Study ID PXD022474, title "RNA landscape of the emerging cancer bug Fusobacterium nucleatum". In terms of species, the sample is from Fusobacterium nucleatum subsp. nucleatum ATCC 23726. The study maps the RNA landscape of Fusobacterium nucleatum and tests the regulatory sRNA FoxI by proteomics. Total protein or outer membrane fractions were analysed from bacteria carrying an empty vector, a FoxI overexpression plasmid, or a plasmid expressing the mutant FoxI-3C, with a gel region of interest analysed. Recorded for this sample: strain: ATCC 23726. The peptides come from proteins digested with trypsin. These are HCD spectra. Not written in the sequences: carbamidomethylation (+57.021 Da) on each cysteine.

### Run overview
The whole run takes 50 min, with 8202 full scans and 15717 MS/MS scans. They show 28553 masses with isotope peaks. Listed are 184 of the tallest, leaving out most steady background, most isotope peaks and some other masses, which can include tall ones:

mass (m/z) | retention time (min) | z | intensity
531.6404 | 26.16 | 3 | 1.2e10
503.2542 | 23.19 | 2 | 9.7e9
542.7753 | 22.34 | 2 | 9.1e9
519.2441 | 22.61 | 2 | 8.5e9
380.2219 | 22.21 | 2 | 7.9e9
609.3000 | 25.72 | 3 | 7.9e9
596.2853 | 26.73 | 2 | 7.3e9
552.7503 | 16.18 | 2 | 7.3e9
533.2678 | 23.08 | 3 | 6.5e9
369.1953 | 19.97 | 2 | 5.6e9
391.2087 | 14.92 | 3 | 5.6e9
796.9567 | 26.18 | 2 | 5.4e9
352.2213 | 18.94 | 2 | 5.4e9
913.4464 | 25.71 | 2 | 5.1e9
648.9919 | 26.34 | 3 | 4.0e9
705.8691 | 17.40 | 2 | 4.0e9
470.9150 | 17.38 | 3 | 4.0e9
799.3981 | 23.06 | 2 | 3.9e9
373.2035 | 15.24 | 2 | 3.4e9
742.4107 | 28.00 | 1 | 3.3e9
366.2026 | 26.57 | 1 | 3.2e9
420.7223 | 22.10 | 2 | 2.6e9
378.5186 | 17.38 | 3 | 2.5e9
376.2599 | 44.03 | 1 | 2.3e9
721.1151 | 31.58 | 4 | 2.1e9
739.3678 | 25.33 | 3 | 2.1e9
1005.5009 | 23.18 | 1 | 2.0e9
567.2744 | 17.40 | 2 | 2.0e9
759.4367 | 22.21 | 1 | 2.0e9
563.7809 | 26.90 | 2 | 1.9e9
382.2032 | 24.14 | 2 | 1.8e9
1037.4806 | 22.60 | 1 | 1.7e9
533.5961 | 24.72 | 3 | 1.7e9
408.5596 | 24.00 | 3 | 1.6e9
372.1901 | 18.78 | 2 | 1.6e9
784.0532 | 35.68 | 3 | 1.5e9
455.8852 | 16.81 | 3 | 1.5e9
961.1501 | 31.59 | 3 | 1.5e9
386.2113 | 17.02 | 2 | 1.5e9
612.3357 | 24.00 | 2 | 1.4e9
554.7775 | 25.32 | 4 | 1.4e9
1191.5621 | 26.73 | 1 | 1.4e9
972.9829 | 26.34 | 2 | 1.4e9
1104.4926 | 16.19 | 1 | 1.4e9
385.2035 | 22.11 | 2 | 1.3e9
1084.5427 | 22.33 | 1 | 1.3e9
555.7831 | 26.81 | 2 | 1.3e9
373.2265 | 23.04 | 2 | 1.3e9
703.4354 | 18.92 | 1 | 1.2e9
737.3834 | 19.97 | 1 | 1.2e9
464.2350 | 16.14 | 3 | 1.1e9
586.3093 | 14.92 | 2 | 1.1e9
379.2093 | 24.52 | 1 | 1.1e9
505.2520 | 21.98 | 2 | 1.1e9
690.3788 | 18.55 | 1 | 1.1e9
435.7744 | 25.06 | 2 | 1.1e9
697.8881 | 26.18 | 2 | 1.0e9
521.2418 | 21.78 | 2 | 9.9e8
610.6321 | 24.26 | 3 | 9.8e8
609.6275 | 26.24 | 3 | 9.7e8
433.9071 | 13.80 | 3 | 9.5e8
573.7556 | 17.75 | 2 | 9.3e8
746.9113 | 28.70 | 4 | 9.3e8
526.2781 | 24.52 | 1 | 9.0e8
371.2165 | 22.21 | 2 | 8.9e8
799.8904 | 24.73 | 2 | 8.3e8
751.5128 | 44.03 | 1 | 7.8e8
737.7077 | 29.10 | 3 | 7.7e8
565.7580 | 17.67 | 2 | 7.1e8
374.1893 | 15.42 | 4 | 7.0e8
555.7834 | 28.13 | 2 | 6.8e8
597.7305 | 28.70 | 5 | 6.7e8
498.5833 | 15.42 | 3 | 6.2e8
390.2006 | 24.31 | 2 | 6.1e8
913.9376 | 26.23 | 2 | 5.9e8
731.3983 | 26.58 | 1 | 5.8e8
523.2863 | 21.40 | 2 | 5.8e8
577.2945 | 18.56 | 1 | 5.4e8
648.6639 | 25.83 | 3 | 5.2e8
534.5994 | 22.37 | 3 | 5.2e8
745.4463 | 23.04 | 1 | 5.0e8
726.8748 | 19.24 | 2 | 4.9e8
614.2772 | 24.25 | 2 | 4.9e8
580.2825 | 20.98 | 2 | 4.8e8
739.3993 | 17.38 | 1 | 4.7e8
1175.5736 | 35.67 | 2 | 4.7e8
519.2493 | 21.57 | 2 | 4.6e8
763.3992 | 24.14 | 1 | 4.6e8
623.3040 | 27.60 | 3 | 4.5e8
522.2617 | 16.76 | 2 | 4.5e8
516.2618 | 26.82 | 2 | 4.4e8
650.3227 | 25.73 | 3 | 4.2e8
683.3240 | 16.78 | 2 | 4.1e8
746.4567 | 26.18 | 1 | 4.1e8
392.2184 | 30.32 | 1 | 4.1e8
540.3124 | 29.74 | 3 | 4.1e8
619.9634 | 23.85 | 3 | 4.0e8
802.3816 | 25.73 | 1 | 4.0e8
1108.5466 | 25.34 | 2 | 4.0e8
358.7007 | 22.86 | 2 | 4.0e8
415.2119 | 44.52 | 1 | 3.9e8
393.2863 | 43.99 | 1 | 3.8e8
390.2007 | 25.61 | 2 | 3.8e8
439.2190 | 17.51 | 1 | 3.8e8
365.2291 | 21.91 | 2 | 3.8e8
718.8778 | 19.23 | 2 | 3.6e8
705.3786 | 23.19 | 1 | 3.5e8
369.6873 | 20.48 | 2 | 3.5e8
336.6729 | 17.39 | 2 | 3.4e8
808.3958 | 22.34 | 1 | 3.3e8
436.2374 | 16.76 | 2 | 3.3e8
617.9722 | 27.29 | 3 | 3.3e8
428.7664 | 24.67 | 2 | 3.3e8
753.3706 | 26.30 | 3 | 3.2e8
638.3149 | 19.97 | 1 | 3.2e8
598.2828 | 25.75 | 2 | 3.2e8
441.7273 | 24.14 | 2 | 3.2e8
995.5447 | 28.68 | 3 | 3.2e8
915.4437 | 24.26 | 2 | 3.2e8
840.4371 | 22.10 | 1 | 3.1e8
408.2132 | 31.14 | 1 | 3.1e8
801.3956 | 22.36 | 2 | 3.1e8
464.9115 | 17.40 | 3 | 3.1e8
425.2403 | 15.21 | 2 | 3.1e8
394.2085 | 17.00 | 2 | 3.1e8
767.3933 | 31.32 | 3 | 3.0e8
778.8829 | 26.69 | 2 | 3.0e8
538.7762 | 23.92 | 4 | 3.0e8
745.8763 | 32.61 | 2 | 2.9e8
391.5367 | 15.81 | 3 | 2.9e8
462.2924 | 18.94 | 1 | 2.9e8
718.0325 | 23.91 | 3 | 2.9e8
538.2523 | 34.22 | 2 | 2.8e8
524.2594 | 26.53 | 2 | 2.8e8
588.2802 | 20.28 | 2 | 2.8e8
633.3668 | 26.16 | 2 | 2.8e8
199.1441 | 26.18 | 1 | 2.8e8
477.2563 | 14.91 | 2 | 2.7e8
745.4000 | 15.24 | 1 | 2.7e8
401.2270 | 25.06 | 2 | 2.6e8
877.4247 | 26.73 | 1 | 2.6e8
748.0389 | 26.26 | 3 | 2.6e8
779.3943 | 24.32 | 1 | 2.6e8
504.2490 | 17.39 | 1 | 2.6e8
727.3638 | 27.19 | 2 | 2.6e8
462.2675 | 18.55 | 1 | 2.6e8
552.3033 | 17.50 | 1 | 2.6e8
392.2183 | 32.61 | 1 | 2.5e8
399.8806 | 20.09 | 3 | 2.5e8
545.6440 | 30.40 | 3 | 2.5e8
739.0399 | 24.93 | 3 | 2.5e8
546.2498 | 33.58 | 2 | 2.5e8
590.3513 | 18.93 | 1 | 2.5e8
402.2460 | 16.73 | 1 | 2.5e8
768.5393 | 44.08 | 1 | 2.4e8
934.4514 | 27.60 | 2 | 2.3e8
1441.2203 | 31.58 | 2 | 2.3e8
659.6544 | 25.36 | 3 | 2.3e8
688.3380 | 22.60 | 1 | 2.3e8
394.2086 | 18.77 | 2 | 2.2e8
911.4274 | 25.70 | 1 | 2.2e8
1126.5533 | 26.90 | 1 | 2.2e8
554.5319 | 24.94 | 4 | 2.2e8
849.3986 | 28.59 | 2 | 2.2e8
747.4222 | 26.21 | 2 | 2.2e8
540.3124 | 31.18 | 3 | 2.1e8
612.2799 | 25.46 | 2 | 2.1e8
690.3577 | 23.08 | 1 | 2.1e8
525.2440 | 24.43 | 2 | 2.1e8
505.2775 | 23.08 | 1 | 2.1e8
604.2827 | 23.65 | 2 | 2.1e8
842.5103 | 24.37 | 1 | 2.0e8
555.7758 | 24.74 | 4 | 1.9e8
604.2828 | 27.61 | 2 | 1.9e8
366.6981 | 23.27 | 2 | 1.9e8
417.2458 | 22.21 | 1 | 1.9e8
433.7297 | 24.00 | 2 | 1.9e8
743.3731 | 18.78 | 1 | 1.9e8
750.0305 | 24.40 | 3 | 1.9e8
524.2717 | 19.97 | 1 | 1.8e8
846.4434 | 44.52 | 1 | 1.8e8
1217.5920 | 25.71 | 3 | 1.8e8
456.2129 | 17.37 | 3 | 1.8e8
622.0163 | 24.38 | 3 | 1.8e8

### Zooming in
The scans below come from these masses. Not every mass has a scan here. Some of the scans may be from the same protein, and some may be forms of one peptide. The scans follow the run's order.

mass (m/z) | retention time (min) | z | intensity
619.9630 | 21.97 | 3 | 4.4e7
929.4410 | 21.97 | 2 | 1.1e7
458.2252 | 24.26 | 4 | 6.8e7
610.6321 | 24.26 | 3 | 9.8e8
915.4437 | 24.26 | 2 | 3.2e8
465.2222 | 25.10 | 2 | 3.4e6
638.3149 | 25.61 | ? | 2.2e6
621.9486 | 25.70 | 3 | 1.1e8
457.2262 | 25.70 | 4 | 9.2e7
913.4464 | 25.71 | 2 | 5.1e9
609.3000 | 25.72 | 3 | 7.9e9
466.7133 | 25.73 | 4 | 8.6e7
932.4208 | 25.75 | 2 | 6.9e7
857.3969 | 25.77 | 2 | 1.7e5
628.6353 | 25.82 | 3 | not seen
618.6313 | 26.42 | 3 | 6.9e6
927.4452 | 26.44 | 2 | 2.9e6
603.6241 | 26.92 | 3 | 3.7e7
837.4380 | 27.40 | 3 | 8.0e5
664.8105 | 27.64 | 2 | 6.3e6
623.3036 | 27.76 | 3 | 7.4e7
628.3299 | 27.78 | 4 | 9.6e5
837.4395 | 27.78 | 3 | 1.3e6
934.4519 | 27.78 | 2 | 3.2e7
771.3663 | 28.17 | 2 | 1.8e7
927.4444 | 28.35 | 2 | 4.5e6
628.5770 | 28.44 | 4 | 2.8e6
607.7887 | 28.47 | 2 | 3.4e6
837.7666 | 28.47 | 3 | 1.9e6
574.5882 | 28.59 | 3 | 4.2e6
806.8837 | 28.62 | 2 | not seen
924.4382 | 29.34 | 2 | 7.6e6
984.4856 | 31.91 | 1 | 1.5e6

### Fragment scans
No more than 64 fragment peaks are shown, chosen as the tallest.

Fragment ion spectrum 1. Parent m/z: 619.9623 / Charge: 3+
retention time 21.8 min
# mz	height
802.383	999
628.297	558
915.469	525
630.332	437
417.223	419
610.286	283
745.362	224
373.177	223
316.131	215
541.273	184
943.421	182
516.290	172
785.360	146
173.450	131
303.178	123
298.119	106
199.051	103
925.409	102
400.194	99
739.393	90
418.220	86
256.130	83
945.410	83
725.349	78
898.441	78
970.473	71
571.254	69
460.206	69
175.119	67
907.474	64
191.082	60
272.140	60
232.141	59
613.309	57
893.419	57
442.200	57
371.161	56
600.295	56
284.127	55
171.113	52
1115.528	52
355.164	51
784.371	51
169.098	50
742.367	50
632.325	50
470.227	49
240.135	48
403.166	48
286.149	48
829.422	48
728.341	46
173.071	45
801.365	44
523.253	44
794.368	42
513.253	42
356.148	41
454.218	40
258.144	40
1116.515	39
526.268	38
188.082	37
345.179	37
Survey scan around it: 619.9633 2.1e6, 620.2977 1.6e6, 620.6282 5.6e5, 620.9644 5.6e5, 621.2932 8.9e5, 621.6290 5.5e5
Best hit: KEDPASPW[Dioxidation]LGDNVNAGR - 90%
Fragment assignments:
169.098	int(PA)
171.113	int(LG)
175.119	y1
232.141	y2
240.135	b2-18
256.130	int(PAS)
258.144	b2
284.127	int(DPA)
286.149	y3-17
303.178	y3
316.131	int(PW[Dioxidation])
345.179	a3
355.164	b3-18
356.148	b3-17
373.177	b3
400.194	y4-17
417.223	y4
470.227	b4
516.290	y5
523.253	b5-18
571.254	int(PASPW[Dioxidation])
610.286	b6-18
613.309	y6-17
628.297	b6
630.332	y6
725.349	b7
728.341	y7-17
745.362	y7
784.371	y8-18
785.360	y8-17
802.383	y8
898.441	y9-17
915.469	y9
925.409	b8-18
943.421	b8
1115.528	y10-18
1116.515	y10-17

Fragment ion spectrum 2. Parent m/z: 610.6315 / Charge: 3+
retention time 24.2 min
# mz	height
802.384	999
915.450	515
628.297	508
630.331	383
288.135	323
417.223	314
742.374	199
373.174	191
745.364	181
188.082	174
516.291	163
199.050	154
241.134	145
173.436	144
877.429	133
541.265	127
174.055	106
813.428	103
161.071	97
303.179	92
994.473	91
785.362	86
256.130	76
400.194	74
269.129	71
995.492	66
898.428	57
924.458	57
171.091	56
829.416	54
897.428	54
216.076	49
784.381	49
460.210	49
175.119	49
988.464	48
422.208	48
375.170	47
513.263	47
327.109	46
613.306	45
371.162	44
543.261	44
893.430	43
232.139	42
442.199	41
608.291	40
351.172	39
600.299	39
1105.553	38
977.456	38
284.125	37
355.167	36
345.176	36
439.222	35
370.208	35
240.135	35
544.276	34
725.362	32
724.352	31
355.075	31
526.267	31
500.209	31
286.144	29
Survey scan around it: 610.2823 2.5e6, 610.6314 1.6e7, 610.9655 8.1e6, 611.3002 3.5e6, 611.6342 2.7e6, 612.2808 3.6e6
Relative to scan 1, this peptide measures about 27.99 Da lighter. The peaks in common include that scan's y1, y2, y3, y4, y5, y6, y7 and y8.
Best hit: KEDPASPW[Trp->Kynurenin]LGDNVNAGR - 85% or anything else - 15%
Fragment assignments:
175.119	y1
232.139	y2
240.135	b2-18
256.130	int(PAS)
284.125	int(DPA)
288.135	int(PW[Trp->Kynurenin])
303.179	y3
345.176	a3
355.167	b3-18
373.174	b3
375.170	int(SPW[Trp->Kynurenin])
400.194	y4-17
417.223	y4
516.291	y5
541.265	b5
543.261	int(PASPW[Trp->Kynurenin])
544.276	y10-18^2
600.299	a6
613.306	y6-17
628.297	b6
630.331	y6
745.364	y7
784.381	y8-18
785.362	y8-17
802.384	y8
915.450	p^2
1105.553	y10

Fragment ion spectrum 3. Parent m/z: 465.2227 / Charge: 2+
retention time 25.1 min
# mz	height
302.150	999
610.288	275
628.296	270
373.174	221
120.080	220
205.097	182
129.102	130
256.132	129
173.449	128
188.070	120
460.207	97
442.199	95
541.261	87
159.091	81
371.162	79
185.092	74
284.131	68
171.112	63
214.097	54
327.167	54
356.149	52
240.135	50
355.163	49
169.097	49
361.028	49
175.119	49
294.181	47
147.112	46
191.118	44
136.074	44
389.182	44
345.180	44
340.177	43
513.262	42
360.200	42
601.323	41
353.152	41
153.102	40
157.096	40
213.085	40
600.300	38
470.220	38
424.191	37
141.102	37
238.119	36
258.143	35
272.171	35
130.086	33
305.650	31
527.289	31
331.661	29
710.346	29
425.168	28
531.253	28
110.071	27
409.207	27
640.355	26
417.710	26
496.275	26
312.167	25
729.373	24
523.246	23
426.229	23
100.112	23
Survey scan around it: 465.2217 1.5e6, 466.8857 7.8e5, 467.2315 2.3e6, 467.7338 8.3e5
Compared with scan 2, the neutral mass is about 900.44 Da lighter. Recurring here: that scan's b3, b5 and b6.
Best hit: KEDPASPW - 99%
Fragment assignments:
141.102	int(PA-28)
157.096	int(SP-28)
159.091	W immonium
169.097	int(PA)
185.092	int(SP)
205.097	y1
213.085	int(DP)
240.135	b2-18
258.143	b2
302.150	y2
305.650	b6-18^2
345.180	a3
355.163	b3-18
356.149	b3-17
373.174	b3
389.182	y3
470.220	b4
513.262	a5
523.246	b5-18
541.261	b5
600.300	a6
610.288	b6-18
628.296	b6

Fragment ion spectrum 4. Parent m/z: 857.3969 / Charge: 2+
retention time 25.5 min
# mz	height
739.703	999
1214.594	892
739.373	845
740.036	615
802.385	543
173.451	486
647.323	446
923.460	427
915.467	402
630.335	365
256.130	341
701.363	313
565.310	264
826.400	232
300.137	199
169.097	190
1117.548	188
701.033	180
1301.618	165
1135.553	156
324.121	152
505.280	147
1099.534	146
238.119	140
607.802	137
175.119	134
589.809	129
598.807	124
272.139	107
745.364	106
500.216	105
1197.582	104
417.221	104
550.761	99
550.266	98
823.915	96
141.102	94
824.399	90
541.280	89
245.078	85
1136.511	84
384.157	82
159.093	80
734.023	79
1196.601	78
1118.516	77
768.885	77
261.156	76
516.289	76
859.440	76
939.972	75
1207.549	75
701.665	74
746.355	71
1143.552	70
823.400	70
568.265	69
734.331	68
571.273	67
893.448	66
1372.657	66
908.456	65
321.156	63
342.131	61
Compared with scan 2, the neutral mass is about 116.09 Da lighter. The peaks in common include scan 2's y1, y4, y5, y6, y7 and y8.
Best hit: EDPASPW[Oxidation]LGDNVNAGR - 90%
Fragment assignments:
159.093	W immonium
175.119	y1
238.119	int(PAS-18)
245.078	b2
256.130	int(PAS)
324.121	b3-18
342.131	b3
417.221	y4
516.289	y5
550.266	y10-18^2
550.761	y10-17^2
607.802	y11^2
630.335	y6
745.364	y7
802.385	y8
915.467	y9
1099.534	y10-18
1117.548	y10
1196.601	y11-18
1197.582	y11-17
1214.594	y11
1301.618	y12
1372.657	y13

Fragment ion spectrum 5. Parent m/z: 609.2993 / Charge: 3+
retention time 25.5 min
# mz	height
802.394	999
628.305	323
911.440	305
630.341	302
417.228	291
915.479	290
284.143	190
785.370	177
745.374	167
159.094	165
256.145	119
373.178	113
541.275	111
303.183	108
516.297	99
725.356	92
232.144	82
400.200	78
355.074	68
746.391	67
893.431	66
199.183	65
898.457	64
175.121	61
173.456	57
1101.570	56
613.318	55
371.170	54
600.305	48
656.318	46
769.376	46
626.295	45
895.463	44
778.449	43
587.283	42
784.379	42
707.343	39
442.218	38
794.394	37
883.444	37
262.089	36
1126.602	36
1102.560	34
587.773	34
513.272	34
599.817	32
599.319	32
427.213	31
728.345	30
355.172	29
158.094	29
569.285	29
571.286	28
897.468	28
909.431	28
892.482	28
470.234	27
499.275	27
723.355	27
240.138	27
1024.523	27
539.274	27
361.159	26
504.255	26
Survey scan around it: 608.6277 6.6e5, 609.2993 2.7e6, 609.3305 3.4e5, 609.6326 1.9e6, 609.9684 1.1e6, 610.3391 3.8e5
Relative to scan 2, this peptide measures about 4.00 Da lighter. Recurring here: that scan's y1, y2, y3, y4, y5, y6, y7 and y8. Moved by the same mass: scan 2's y10 to 1101.570.
Best hit: KEDPASPWLGDNVNAGR - 99%
Fragment assignments:
158.094	y1-17
159.094	W immonium
175.121	y1
232.144	y2
240.138	b2-18
284.143	int(PW)
303.183	y3
355.172	b3-18
373.178	b3
400.200	y4-17
417.228	y4
442.218	int(ASPW)
470.234	b4
499.275	y5-17
504.255	b9-17^2
516.297	y5
539.274	int(PASPW)
541.275	b10^2
569.285	int(PWLGD)
599.817	y11^2
600.305	a6
613.318	y6-17
628.305	b6
630.341	y6
707.343	b7-18
725.356	b7
728.345	y7-17
745.374	y7
784.379	y8-18
785.370	y8-17
802.394	y8
883.444	a8
893.431	b8-18
897.468	y9-18
898.457	y9-17
911.440	b8
915.479	y9
1024.523	b9
1101.570	y10

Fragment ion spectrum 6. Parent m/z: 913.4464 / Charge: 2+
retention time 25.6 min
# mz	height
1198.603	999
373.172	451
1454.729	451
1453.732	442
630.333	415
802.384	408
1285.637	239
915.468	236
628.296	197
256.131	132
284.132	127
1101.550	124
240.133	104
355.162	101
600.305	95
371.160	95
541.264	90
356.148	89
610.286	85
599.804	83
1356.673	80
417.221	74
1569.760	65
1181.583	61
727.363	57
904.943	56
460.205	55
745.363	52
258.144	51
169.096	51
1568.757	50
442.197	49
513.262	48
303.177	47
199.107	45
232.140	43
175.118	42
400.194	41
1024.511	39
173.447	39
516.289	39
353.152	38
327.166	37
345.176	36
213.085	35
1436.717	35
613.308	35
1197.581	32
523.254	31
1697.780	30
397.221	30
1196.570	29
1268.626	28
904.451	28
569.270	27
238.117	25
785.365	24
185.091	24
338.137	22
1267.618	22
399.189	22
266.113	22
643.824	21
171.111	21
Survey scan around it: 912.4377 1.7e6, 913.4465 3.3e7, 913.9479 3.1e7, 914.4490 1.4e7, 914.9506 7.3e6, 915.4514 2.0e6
Same neutral mass as scan 5, in a different charge state and at about the same time. Recurring here: that scan's y4, y5, y6, y7, y8, y9, y10 and y11^2.
Best hit: KEDPASPWLGDNVNAGR - 99%
Fragment assignments:
175.118	y1
185.091	int(SP)
232.140	y2
238.117	int(PAS-18)
240.133	b2-18
256.131	int(PAS)
258.144	b2
303.177	y3
345.176	a3
355.162	b3-18
356.148	b3-17
371.160	int(DPAS)
373.172	b3
400.194	y4-17
417.221	y4
516.289	y5
523.254	b5-18
541.264	b5
569.270	int(PWLGD)
599.804	y11^2
600.305	a6
610.286	b6-18
613.308	y6-17
628.296	b6
630.333	y6
727.363	y14^2
745.363	y7
785.365	y8-17
802.384	y8
904.451	p-18^2
904.943	p-17^2
915.468	y9
1024.511	b9
1101.550	y10
1181.583	y11-17
1196.570	b11
1197.581	b11 M+1
1198.603	y11
1267.618	y12-18
1268.626	y12-17
1285.637	y12
1356.673	y13
1436.717	y14-17
1453.732	y14
1454.729	y14 M+1
1568.757	y15
1569.760	y15 M+1
1697.780	y16

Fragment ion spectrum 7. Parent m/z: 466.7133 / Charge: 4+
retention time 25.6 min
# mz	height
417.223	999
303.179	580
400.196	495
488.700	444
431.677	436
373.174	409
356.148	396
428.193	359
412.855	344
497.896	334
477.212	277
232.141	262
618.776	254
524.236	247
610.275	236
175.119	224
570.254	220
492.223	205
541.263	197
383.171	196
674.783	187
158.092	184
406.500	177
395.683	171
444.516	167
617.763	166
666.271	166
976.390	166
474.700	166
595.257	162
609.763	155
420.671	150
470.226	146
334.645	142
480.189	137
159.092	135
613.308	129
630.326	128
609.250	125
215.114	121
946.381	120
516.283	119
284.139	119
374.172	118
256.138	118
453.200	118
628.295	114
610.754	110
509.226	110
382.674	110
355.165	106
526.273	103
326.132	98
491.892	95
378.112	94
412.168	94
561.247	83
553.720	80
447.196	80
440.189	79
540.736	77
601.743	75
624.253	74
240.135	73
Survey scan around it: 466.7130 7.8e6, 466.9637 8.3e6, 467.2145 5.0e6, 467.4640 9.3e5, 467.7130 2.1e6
Against scan 6, this peptide measures about 37.95 Da heavier. Shared peaks include scan 6's b5, b6, y1, y2, y3, y4, y5 and y6. Moved by the same mass, divided by the ion's charge: scan 6's y11^2 to 618.776.
Best hit: KEDPASPWLGDNVNAGR + a calcium ion in place of two protons (+37.947 Da) (site open) - 90%
Fragment assignments:
158.092	y1-17
159.092	W immonium
175.119	y1
215.114	y2-17
232.141	y2
240.135	b2-18
284.139	int(PW)
303.179	y3
355.165	b3-18
356.148	b3-17
373.174	b3
400.196	y4-17
417.223	y4
420.671	y8^2
453.200	b4-17
470.226	b4
477.212	y9^2
516.283	y5
524.236	b5-17
541.263	b5
561.247	y10-18^2
570.254	y10^2
609.250	b11-17^2
613.308	y6-17
617.763	b11^2
618.776	y11^2
628.295	b6
630.326	y6
666.271	b12-17^2
674.783	b12^2

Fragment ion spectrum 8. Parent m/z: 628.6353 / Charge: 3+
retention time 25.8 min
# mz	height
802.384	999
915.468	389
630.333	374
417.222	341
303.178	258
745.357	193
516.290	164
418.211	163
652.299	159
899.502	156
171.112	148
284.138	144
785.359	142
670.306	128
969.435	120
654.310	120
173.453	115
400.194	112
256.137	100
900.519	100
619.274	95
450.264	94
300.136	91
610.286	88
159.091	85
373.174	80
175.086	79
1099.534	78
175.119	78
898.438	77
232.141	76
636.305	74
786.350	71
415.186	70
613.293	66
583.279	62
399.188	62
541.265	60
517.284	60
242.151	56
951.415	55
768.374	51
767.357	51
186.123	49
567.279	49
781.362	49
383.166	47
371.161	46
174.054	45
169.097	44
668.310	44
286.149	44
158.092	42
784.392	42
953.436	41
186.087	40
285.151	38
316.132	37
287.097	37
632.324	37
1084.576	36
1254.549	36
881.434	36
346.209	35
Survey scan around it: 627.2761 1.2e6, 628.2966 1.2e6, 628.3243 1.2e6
Best hit: no peptide assigned

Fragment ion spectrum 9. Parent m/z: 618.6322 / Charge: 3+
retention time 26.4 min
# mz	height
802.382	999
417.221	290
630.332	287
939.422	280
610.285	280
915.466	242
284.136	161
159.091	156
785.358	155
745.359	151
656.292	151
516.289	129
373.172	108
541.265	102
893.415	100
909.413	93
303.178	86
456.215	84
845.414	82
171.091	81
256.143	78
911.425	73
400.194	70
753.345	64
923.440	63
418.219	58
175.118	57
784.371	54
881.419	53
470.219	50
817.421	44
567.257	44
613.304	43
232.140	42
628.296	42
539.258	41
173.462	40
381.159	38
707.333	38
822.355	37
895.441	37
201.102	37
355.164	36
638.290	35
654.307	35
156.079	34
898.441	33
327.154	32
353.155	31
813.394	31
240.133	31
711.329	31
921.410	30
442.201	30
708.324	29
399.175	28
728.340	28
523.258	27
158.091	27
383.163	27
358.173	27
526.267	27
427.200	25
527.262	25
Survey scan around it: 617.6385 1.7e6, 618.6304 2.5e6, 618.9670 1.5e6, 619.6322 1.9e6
Compared with scan 6, the neutral mass is about 28.00 Da heavier. Shared peaks include scan 6's y2, y3, y4, y5, y6, y7, y8 and y9. Shifted by that mass: scan 6's b6 to 656.292.
Best hit: KEDPAS[Formyl]PWLGDNVNAGR - 75% or anything else - 25%
Fragment assignments:
158.091	y1-17
159.091	W immonium
175.118	y1
232.140	y2
240.133	b2-18
303.178	y3
355.164	b3-18
373.172	b3
400.194	y4-17
417.221	y4
516.289	y5
541.265	b5
567.257	int(PAS[Formyl]PW)
613.304	y6-17
628.296	a6
630.332	y6
656.292	b6
728.340	y7-17
745.359	y7
753.345	b7
784.371	y8-18
785.358	y8-17
802.382	y8
898.441	y9-17
911.425	a8
915.466	y9
921.410	b8-18
939.422	b8

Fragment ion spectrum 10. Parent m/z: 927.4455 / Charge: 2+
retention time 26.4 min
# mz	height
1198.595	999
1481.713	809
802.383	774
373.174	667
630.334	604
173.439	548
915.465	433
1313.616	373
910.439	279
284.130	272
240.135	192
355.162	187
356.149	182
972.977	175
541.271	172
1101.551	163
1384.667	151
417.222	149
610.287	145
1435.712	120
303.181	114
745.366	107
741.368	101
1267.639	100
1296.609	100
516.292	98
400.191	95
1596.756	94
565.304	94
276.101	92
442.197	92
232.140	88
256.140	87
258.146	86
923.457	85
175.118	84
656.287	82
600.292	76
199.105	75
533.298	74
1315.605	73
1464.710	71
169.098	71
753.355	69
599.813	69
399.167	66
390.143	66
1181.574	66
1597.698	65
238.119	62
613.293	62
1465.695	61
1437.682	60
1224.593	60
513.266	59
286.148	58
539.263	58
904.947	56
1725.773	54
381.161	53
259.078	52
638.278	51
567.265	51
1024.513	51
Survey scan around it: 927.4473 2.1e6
Compared with scan 6, the neutral mass is about 28.00 Da heavier. Recurring here: scan 6's y5, y6, y7, y8, y9, y10, y11 and y11^2. Moved by the same mass, divided by the ion's charge: that scan's b6 to 656.287, y12 to 1313.616, y13 to 1384.667, y14 to 1481.713, y14^2 to 741.368.
Best hit: KEDPAS[Formyl]PWLGDNVNAGR - 90%
Fragment assignments:
169.098	int(PA)
175.118	y1
232.140	y2
240.135	b2-18
258.146	b2
286.148	y3-17
303.181	y3
355.162	b3-18
356.149	b3-17
373.174	b3
399.167	int(S[Formyl]PW)
400.191	y4-17
417.222	y4
513.266	a5
516.292	y5
541.271	b5
599.813	y11^2
613.293	y6-17
630.334	y6
638.278	b6-18
656.287	b6
741.368	y14^2
745.366	y7
753.355	b7
802.383	y8
915.465	y9
1101.551	y10
1181.574	y11-17
1198.595	y11
1296.609	y12-17
1313.616	y12
1384.667	y13
1437.682	b13
1464.710	y14-17
1481.713	y14
1596.756	y15
1725.773	y16

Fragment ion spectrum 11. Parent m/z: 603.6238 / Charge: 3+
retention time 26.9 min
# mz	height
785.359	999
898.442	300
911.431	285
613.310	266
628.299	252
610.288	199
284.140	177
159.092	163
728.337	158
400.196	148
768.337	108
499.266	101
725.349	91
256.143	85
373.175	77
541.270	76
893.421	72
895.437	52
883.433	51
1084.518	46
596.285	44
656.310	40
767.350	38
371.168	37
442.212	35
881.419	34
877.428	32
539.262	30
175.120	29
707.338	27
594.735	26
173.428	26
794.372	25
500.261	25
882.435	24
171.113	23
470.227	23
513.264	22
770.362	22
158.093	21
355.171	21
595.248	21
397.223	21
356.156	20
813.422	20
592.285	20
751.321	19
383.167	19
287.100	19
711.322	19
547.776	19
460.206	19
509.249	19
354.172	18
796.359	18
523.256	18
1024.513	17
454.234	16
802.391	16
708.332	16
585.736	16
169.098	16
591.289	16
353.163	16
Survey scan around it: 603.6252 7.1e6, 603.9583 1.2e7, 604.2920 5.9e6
Compared with scan 5, this peptide measures about 17.03 Da lighter. Recurring here: that scan's b3, b4, b6, b7, b8, b9 and y1. Moved by the same mass: scan 5's y4 to 400.196, y5 to 499.266, y6 to 613.310, y7 to 728.337, y8 to 785.359.
Best hit: KEDPASPWLGDNVN[Ammonia-loss]AGR - 70% or anything else - 30%
Fragment assignments:
158.093	y1-17
159.092	W immonium
169.098	int(PA)
171.113	int(LG)
175.120	y1
284.140	int(PW)
287.100	int(GDN)
354.172	b7-18^2
356.156	y7-17^2
373.175	b3
383.167	y4-17
397.223	int(PWL)
400.196	y4
442.212	int(ASPW)
470.227	b4
499.266	y5
523.256	b5-18
539.262	int(PASPW)
541.270	b5
591.289	y11^2
596.285	y6-17
610.288	b6-18
613.310	y6
628.299	b6
707.338	b7-18
708.332	b7-17
725.349	b7
728.337	y7
767.350	y8-18
768.337	y8-17
785.359	y8
881.419	y9-17
883.433	a8
893.421	b8-18
898.442	y9
911.431	b8
1024.513	b9
1084.518	y10

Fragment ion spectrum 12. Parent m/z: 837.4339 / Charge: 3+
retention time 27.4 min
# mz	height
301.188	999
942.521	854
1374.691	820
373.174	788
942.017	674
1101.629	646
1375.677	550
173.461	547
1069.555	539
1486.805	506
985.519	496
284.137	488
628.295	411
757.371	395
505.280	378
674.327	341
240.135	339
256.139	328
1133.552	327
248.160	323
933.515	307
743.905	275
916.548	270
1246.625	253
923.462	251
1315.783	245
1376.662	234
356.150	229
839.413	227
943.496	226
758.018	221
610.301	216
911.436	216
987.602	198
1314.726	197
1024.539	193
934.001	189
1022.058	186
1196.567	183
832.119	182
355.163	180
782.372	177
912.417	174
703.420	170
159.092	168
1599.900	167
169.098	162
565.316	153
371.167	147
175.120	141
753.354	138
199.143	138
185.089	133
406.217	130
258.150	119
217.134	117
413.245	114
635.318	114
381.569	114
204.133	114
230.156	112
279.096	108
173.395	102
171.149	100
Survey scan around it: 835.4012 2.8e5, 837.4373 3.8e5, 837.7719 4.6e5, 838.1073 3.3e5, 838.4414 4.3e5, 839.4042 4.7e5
Relative to scan 6, the neutral mass is about 684.40 Da heavier. Shared peaks include scan 6's b2, b3, b6 and b11. Shifted by that mass: scan 6's y2 to 916.548 (y8 here), y4 to 1101.629 (y10 here), y6 to 1314.726 (y12 here), y8 to 1486.805 (y14 here), y9 to 1599.900 (y15 here).
Best hit: KEDPASPWLGDNVNAGRLQTLTK - 90%
Fragment assignments:
159.092	W immonium
240.135	b2-18
248.160	y2
258.150	b2
355.163	b3-18
356.150	b3-17
373.174	b3
628.295	b6
743.905	y14^2
753.354	b14-18^2
911.436	b8
916.548	y8
933.515	y17-17^2
942.017	y17^2
942.521	y17^2 M+1
985.519	y18^2
987.602	y9
1069.555	y20^2
1101.629	y10
1196.567	b11
1314.726	y12
1486.805	y14
1599.900	y15

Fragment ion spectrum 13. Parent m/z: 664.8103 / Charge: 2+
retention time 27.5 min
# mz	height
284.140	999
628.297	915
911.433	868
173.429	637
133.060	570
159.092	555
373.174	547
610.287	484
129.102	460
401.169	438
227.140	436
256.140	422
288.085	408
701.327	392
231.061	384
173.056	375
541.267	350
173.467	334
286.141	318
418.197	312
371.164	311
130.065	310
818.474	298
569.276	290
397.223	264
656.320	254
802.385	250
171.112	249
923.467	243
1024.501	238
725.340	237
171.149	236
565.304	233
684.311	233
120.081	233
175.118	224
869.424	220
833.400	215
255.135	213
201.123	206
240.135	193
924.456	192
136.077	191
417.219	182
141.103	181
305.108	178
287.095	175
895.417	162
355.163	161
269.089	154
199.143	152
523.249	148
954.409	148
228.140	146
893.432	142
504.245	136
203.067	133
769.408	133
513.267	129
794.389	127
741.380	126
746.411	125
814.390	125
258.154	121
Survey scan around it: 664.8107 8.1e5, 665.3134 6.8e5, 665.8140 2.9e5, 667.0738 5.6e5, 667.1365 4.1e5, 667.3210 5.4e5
Against scan 3, the neutral mass is about 399.18 Da heavier. Shared peaks include that scan's b3, b5 and b6. Shifted by that mass: scan 3's y2 to 701.327 (y6 here).
Best hit: KEDPASPWLGDN - 99%
Fragment assignments:
133.060	y1
159.092	W immonium
171.112	int(LG)
173.056	int(GD)
231.061	y2-17
240.135	b2-18
284.140	int(PW)
286.141	int(LGD)
287.095	y3-18
288.085	y3-17
305.108	y3
355.163	b3-18
373.174	b3
397.223	int(PWL)
401.169	y4-17
418.197	y4
504.245	b9-17^2
513.267	a5
523.249	b5-18
541.267	b5
569.276	int(PWLGD)
610.287	b6-18
628.297	b6
684.311	y6-17
701.327	y6
725.340	b7
893.432	b8-18
911.433	b8
1024.501	b9

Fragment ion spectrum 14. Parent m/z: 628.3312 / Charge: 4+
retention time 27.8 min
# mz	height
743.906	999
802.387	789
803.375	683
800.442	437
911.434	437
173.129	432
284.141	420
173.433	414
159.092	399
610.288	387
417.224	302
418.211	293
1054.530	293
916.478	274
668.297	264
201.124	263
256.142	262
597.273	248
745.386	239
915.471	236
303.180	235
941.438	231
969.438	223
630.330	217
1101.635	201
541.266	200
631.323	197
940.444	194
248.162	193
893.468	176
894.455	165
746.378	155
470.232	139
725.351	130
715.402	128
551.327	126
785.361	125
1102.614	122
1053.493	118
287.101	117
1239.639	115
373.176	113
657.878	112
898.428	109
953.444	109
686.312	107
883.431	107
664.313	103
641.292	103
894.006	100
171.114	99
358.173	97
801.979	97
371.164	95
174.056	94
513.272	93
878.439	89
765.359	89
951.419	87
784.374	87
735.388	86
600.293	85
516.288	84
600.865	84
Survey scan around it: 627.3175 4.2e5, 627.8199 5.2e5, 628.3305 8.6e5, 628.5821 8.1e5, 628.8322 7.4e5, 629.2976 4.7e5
The same neutral mass as scan 12, in a different charge state and at about the same time. Shared peaks include scan 12's b3, b8, y2, y10 and y14^2.
Best hit: KEDPASPWLGDNVNAGRLQTLTK - 99%
Fragment assignments:
159.092	W immonium
248.162	y2
287.101	int(GDN)
373.176	b3
470.232	b4
513.272	a5
541.266	b5
551.327	y10^2
600.865	y11^2
610.288	b6-18
657.878	y12^2
715.402	y13^2
725.351	b7
735.388	y14-17^2
743.906	y14^2
800.442	y15^2
893.468	y16^2
911.434	b8
1101.635	y10

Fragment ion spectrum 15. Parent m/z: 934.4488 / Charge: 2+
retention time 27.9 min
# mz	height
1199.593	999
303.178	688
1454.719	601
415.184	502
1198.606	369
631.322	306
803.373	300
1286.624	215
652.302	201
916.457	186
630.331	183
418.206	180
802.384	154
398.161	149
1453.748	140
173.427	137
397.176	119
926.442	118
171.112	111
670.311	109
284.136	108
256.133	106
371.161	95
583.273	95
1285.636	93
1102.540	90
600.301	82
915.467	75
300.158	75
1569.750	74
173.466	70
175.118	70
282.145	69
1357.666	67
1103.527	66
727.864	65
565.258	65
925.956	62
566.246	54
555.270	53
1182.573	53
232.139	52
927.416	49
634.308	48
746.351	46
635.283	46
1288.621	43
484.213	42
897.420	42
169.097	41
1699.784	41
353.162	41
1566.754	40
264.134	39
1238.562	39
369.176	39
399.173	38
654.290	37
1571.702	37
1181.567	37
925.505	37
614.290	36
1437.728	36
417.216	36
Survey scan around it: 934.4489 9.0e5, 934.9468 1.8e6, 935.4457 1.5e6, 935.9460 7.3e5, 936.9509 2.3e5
Relative to scan 6, the neutral mass is about 42.00 Da heavier. Recurring here: that scan's y2, y3, y4, y6, y8, y9, y11 and y12. Moved by the same mass: that scan's b2 to 300.158, b3 to 415.184, b5 to 583.273, b6 to 670.311, b11 to 1238.562.
Best hit: [Acetyl]-KEDPASPWLGDNVNAGR - 90%
Fragment assignments:
169.097	int(PA)
171.112	b1
175.118	y1
232.139	y2
282.145	b2-18
300.158	b2
303.178	y3
397.176	b3-18
398.161	b3-17
415.184	b3
417.216	y4
565.258	b5-18
566.246	b5-17
583.273	b5
630.331	y6
634.308	y12-18^2
652.302	b6-18
670.311	b6
802.384	y8
915.467	y9
1181.567	y11-17
1182.573	y11-17 M+1
1198.606	y11
1238.562	b11
1285.636	y12

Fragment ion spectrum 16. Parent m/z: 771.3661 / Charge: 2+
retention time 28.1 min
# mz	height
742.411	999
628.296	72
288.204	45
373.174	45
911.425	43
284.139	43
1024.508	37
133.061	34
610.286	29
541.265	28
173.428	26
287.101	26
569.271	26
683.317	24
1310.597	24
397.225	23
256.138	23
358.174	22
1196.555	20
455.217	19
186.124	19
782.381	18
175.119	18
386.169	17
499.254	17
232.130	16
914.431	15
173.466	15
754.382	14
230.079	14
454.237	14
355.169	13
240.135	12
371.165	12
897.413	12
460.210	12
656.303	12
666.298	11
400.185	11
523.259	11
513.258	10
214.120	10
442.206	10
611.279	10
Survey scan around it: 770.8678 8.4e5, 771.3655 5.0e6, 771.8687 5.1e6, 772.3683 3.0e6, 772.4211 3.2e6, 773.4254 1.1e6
Compared with scan 13, the neutral mass is about 213.11 Da heavier. Recurring here: scan 13's b3, b5, b6, b8, b9 and y1. Shifted by that mass: that scan's y6 to 914.431 (y8 here).
Best hit: KEDPASPWLGDNVN - 99%
Fragment assignments:
133.061	y1
214.120	y2-18
232.130	y2
240.135	b2-18
287.101	int(GDN)
373.174	b3
386.169	int(GDNV)
397.225	int(PWL)
400.185	int(LGDN)
442.206	int(ASPW)
523.259	b5-18
541.265	b5
569.271	int(PWLGD)
610.286	b6-18
628.296	b6
683.317	int(PWLGDN)
897.413	y8-17
911.425	b8
914.431	y8
1024.508	b9
1196.555	b11
1310.597	b12

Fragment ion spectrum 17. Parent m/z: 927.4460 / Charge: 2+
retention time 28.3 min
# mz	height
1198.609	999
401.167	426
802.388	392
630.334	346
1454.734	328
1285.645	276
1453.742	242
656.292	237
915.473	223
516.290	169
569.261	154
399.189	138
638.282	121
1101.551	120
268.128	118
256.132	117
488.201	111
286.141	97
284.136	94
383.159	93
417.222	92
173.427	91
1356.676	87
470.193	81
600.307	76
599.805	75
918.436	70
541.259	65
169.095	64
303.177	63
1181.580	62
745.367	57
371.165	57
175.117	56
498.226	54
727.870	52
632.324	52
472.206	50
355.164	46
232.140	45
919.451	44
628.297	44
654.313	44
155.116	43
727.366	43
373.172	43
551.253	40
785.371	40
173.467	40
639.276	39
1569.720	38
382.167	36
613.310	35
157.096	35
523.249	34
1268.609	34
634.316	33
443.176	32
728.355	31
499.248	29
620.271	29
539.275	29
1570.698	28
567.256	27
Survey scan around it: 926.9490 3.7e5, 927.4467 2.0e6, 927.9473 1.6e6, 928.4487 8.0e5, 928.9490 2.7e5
The same precursor as scan 10, but 2 min later. A modification may sit on another residue here, which would move the fragments between the two sites. Recurring here: scan 10's y5, y6, y7, y8, y9, y10, y11 and y11^2.
Best hit: [Formyl]-KEDPASPWLGDNVNAGR - 75% or K[Formyl]EDPASPWLGDNVNAGR - 15%
Fragment assignments, taking the likeliest candidate:
157.096	b1
175.117	y1
232.140	y2
256.132	int(PAS)
268.128	b2-18
286.141	b2
303.177	y3
373.172	a3
383.159	b3-18
401.167	b3
417.222	y4
498.226	b4
516.290	y5
551.253	b5-18
569.261	b5
599.805	y11^2
600.307	y11^2 M+1
613.310	y6-17
628.297	a6
630.334	y6
634.316	y12-18^2
638.282	b6-18
639.276	b6-17
656.292	b6
727.366	y14^2
727.870	y14^2 M+1
745.367	y7
785.371	y8-17
802.388	y8
915.473	y9
918.436	p-18^2
1101.551	y10
1181.580	y11-17
1198.609	y11
1268.609	y12-17
1285.645	y12
1356.676	y13
1453.742	y14
1454.734	y14 M+1

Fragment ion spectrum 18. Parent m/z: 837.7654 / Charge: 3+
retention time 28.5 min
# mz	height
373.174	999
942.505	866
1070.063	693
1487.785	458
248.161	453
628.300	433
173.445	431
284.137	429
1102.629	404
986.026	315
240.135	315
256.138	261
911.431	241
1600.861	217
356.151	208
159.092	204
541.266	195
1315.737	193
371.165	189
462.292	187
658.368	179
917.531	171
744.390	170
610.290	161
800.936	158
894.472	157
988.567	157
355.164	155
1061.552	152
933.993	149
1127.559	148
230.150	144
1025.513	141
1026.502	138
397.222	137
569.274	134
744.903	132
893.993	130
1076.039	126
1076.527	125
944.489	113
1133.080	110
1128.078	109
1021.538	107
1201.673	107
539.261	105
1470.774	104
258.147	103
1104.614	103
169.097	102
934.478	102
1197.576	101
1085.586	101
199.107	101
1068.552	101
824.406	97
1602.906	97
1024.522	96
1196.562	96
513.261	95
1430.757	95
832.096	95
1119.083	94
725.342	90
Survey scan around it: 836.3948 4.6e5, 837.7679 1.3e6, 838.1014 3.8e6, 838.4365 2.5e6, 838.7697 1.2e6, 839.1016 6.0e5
Relative to scan 14, the neutral mass is about 0.98 Da heavier. The peaks in common include scan 14's b3, b5, b7, b8 and y2. Moved by the same mass, divided by the ion's charge: scan 14's y10 to 1102.629, y12^2 to 658.368, y14^2 to 744.390, y15^2 to 800.936.
Best hit: KEDPASPWLGDNVNAGRLQ[Deamidated]TLTK - 95%
Fragment assignments:
159.092	W immonium
169.097	int(PA)
230.150	a2
240.135	b2-18
248.161	y2
258.147	b2
355.164	b3-18
356.151	b3-17
373.174	b3
397.222	int(PWL)
462.292	y4
539.261	int(PASPW)
541.266	b5
569.274	int(PWLGD)
610.290	b6-18
628.300	b6
658.368	y12^2
725.342	b7
744.390	y14^2
800.936	y15^2
832.096	p-17^3
893.993	y16^2
911.431	b8
917.531	y8
933.993	y17-17^2
942.505	y17^2
986.026	y18^2
988.567	y9
1021.538	y19^2
1024.522	b9
1025.513	b19^2
1061.552	y20-17^2
1070.063	y20^2
1076.039	b20^2
1085.586	y10-17
1102.629	y10
1119.083	y21-17^2
1127.559	y21^2
1196.562	b11
1201.673	y11
1315.737	y12
1430.757	y13
1470.774	y14-17
1487.785	y14
1600.861	y15

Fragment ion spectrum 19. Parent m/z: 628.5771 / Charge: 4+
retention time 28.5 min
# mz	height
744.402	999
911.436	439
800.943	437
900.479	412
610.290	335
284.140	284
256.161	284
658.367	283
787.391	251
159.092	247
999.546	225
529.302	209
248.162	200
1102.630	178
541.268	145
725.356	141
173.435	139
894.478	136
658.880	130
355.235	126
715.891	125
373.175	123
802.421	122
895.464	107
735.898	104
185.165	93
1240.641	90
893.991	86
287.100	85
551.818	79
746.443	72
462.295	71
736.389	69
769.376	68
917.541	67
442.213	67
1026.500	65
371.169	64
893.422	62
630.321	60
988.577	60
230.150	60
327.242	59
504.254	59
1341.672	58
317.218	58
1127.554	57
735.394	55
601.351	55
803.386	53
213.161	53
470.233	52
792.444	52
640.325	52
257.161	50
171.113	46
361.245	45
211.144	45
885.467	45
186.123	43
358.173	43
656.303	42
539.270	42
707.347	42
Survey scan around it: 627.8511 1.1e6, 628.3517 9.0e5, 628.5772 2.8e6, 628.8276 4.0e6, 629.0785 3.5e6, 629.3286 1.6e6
Same neutral mass as scan 18, at another charge and at about the same time. Shared peaks include that scan's y4, y8, y9, y10, y12^2, y14^2, y15^2 and y16^2.
Best hit: KEDPASPWLGDNVNAGRLQ[Deamidated]TLTK - 80% or KEDPASPWLGDNVN[Deamidated]AGRLQTLTK - 15%
Fragment assignments, taking the likeliest candidate:
159.092	W immonium
171.113	int(LG)
230.150	a2
248.162	y2
284.140	int(PW)
287.100	int(GDN)
361.245	y3
373.175	b3
442.213	int(ASPW)
462.295	y4
470.233	b4
504.254	b9-17^2
541.268	b5
551.818	y10^2
601.351	y11^2
610.290	b6-18
658.367	y12^2
707.347	b7-18
715.891	y13^2
725.356	b7
735.394	y14-18^2
735.898	y14-17^2
744.402	y14^2
792.444	y15-17^2
800.943	y15^2
885.467	y16-17^2
893.422	b8-18
893.991	y16^2
911.436	b8
917.541	y8
988.577	y9
1102.630	y10

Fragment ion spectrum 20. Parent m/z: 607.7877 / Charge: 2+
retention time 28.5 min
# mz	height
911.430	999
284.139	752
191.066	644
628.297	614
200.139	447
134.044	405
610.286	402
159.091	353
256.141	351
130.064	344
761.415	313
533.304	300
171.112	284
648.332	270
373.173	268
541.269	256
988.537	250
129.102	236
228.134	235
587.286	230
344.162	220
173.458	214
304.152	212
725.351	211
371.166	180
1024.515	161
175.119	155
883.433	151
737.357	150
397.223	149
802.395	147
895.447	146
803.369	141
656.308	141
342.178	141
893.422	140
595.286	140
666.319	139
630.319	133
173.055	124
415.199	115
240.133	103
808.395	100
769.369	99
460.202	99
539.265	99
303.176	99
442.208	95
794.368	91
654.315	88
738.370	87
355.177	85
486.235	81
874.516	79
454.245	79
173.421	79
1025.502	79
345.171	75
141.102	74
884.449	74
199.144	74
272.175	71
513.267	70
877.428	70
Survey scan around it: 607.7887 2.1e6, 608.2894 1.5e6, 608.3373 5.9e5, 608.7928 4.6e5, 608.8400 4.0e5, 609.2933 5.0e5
Compared with scan 13, the neutral mass is about 114.05 Da lighter. Recurring here: that scan's b3, b5, b6, b7, b8 and b9. Moved by the same mass: scan 13's y3 to 191.066 (y2 here), y4 to 304.152 (y3 here), y6 to 587.286 (y5 here).
Best hit: KEDPASPWLGD - 99%
Fragment assignments:
134.044	y1
159.091	W immonium
171.112	int(LG)
173.055	y2-18
191.066	y2
240.133	b2-18
284.139	int(PW)
304.152	y3
373.173	b3
397.223	int(PWL)
442.208	int(ASPW)
454.245	int(PWLG)
513.267	a5
539.265	int(PASPW)
541.269	b5
587.286	y5
610.286	b6-18
628.297	b6
656.308	y6-18
725.351	b7
883.433	a8
893.422	b8-18
911.430	b8
1024.515	b9

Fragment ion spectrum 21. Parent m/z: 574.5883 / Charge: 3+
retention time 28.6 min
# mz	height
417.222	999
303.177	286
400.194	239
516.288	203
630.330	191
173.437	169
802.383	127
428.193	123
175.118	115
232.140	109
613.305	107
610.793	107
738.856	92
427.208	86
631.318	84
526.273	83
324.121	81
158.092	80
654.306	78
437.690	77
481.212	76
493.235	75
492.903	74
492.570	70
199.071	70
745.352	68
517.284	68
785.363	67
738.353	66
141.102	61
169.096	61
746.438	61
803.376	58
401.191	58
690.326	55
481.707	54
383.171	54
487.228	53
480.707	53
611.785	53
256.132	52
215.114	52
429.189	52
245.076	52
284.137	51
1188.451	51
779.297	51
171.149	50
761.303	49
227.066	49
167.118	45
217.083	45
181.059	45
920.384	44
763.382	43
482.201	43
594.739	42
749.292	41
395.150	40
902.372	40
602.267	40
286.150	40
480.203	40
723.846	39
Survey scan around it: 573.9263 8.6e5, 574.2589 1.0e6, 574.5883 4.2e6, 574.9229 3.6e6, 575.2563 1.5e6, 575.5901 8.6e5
Best hit: no confident match

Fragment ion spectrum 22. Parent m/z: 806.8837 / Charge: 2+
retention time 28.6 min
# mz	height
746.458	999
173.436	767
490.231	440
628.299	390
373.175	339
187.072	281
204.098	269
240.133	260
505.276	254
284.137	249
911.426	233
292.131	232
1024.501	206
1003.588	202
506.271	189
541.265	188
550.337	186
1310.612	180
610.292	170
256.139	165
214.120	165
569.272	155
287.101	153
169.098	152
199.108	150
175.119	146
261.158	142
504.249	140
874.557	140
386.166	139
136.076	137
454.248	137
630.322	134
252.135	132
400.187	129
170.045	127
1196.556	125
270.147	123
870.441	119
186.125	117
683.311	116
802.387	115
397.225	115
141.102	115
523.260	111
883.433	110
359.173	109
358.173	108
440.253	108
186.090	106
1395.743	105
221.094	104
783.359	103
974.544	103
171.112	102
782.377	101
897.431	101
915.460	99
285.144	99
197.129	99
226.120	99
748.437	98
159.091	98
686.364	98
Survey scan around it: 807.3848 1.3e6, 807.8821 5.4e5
Relative to scan 16, this peptide measures about 71.04 Da heavier. Recurring here: scan 16's b3, b5, b6, b8, b9, b11 and b12. Shifted by that mass: that scan's y1 to 204.098 (y2 here).
Best hit: KEDPASPWLGDNVNA - 99%
Fragment assignments:
159.091	W immonium
187.072	y2-17
204.098	y2
240.133	b2-18
287.101	int(GDN)
373.175	b3
386.166	int(GDNV)
397.225	int(PWL)
400.187	y4-17
454.248	int(PWLG)
504.249	b9-17^2
523.260	b5-18
541.265	b5
569.272	int(PWLGD)
610.292	b6-18
628.299	b6
883.433	a8
911.426	b8
1024.501	b9
1196.556	b11
1310.612	b12

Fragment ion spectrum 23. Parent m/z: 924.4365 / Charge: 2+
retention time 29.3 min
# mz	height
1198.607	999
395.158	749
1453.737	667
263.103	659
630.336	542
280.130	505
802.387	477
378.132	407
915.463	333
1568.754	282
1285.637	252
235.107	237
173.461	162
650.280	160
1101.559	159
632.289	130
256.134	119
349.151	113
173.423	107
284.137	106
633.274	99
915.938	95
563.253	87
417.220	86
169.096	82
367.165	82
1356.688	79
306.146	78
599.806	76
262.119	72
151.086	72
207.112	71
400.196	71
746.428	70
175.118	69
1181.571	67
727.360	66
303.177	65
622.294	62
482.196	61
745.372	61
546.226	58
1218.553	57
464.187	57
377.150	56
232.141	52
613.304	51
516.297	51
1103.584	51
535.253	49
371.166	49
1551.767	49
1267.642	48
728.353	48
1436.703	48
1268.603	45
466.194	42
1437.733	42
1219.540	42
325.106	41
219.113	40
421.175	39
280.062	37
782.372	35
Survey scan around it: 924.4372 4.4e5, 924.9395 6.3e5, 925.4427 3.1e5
Relative to scan 6, the neutral mass is about 21.98 Da heavier. The peaks in common include that scan's y10, y11, y11^2, y12, y13, y14, y14^2 and y15. Moved by the same mass: scan 6's b2 to 280.130, b3 to 395.158, b5 to 563.253, b6 to 650.280, b11 to 1218.553.
Best hit: KEDPASPWLGDNVNAGR and a sodium ion in place of a proton (+21.982 Da), position not fixed by the fragments - 90%
Fragment assignments:
175.118	y1
232.141	y2
262.119	b2-18
263.103	b2-17
280.130	b2
303.177	y3
367.165	a3
377.150	b3-18
378.132	b3-17
395.158	b3
400.196	y4-17
417.220	y4
516.297	y5
535.253	a5
546.226	b5-17
563.253	b5
599.806	y11^2
613.304	y6-17
630.336	y6
650.280	b6
727.360	y14^2
745.372	y7
802.387	y8
915.463	y9
915.938	p-17^2
1101.559	y10
1181.571	y11-17
1198.607	y11
1218.553	b11
1267.642	y12-18
1268.603	y12-17
1285.637	y12
1356.688	y13
1436.703	y14-17
1453.737	y14
1568.754	y15

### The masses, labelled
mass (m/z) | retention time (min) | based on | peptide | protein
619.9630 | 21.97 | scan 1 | KEDPASPW[Dioxidation]LGDNVNAGR | Major outer membrane protein (D5RCR8)
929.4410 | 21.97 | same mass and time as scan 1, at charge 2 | KEDPASPW[Dioxidation]LGDNVNAGR | Major outer membrane protein (D5RCR8)
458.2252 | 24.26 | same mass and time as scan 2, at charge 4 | KEDPASPW[Trp->Kynurenin]LGDNVNAGR | Major outer membrane protein (D5RCR8)
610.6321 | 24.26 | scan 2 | KEDPASPW[Trp->Kynurenin]LGDNVNAGR | Major outer membrane protein (D5RCR8)
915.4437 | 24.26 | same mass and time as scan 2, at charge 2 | KEDPASPW[Trp->Kynurenin]LGDNVNAGR | Major outer membrane protein (D5RCR8)
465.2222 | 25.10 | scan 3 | KEDPASPW | Major outer membrane protein (D5RCR8)
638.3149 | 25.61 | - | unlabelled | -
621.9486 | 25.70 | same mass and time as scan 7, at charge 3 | KEDPASPWLGDNVNAGR with a calcium ion in place of two protons (+37.947 Da) (unlocalised) | Major outer membrane protein (D5RCR8)
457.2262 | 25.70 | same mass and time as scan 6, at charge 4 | KEDPASPWLGDNVNAGR | Major outer membrane protein (D5RCR8)
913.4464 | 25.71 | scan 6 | KEDPASPWLGDNVNAGR | Major outer membrane protein (D5RCR8)
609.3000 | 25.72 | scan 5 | KEDPASPWLGDNVNAGR | Major outer membrane protein (D5RCR8)
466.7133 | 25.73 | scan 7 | KEDPASPWLGDNVNAGR plus a calcium ion in place of two protons (+37.947 Da), site not determined | Major outer membrane protein (D5RCR8)
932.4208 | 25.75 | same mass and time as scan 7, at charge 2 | KEDPASPWLGDNVNAGR, carrying a calcium ion in place of two protons (+37.947 Da) at an undetermined site | Major outer membrane protein (D5RCR8)
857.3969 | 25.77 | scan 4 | EDPASPW[Oxidation]LGDNVNAGR | Major outer membrane protein (D5RCR8)
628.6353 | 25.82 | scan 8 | unlabelled | -
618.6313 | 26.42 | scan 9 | KEDPAS[Formyl]PWLGDNVNAGR (uncertain) | Major outer membrane protein (D5RCR8), if the peptide is right
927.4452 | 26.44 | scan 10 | KEDPAS[Formyl]PWLGDNVNAGR | Major outer membrane protein (D5RCR8)
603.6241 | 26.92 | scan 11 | KEDPASPWLGDNVN[Ammonia-loss]AGR (uncertain) | Major outer membrane protein (D5RCR8), if the peptide is right
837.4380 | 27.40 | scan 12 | KEDPASPWLGDNVNAGRLQTLTK | Major outer membrane protein (D5RCR8)
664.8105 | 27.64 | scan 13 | KEDPASPWLGDN | Major outer membrane protein (D5RCR8)
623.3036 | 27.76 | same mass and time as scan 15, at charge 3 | [Acetyl]-KEDPASPWLGDNVNAGR | Major outer membrane protein (D5RCR8)
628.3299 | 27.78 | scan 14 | KEDPASPWLGDNVNAGRLQTLTK | Major outer membrane protein (D5RCR8)
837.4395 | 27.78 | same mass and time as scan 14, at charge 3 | KEDPASPWLGDNVNAGRLQTLTK | Major outer membrane protein (D5RCR8)
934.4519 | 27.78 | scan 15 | [Acetyl]-KEDPASPWLGDNVNAGR | Major outer membrane protein (D5RCR8)
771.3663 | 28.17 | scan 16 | KEDPASPWLGDNVN | Major outer membrane protein (D5RCR8)
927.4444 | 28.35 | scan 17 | [Formyl]-KEDPASPWLGDNVNAGR (site uncertain) | Major outer membrane protein (D5RCR8)
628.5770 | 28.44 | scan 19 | KEDPASPWLGDNVNAGRLQ[Deamidated]TLTK (site uncertain) | Major outer membrane protein (D5RCR8)
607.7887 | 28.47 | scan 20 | KEDPASPWLGD | Major outer membrane protein (D5RCR8)
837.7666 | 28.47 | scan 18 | KEDPASPWLGDNVNAGRLQ[Deamidated]TLTK | Major outer membrane protein (D5RCR8)
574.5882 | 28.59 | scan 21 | unlabelled | -
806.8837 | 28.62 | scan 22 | KEDPASPWLGDNVNA | Major outer membrane protein (D5RCR8)
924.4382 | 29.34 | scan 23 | KEDPASPWLGDNVNAGR and a sodium ion in place of a proton (+21.982 Da), position not fixed by the fragments | Major outer membrane protein (D5RCR8)
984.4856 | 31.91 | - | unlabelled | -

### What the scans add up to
- Scans 1, 2, 3, 4, 5, 6, 7, 10, 12, 13, 14, 15, 16, 17, 18, 19, 20, 22 and 23: 8 peptides of Major outer membrane protein (HMPREF0397_1003, D5RCR8). These scans cover residues 77-99 of its 368 residues. Scans 9 and 11 may belong here too.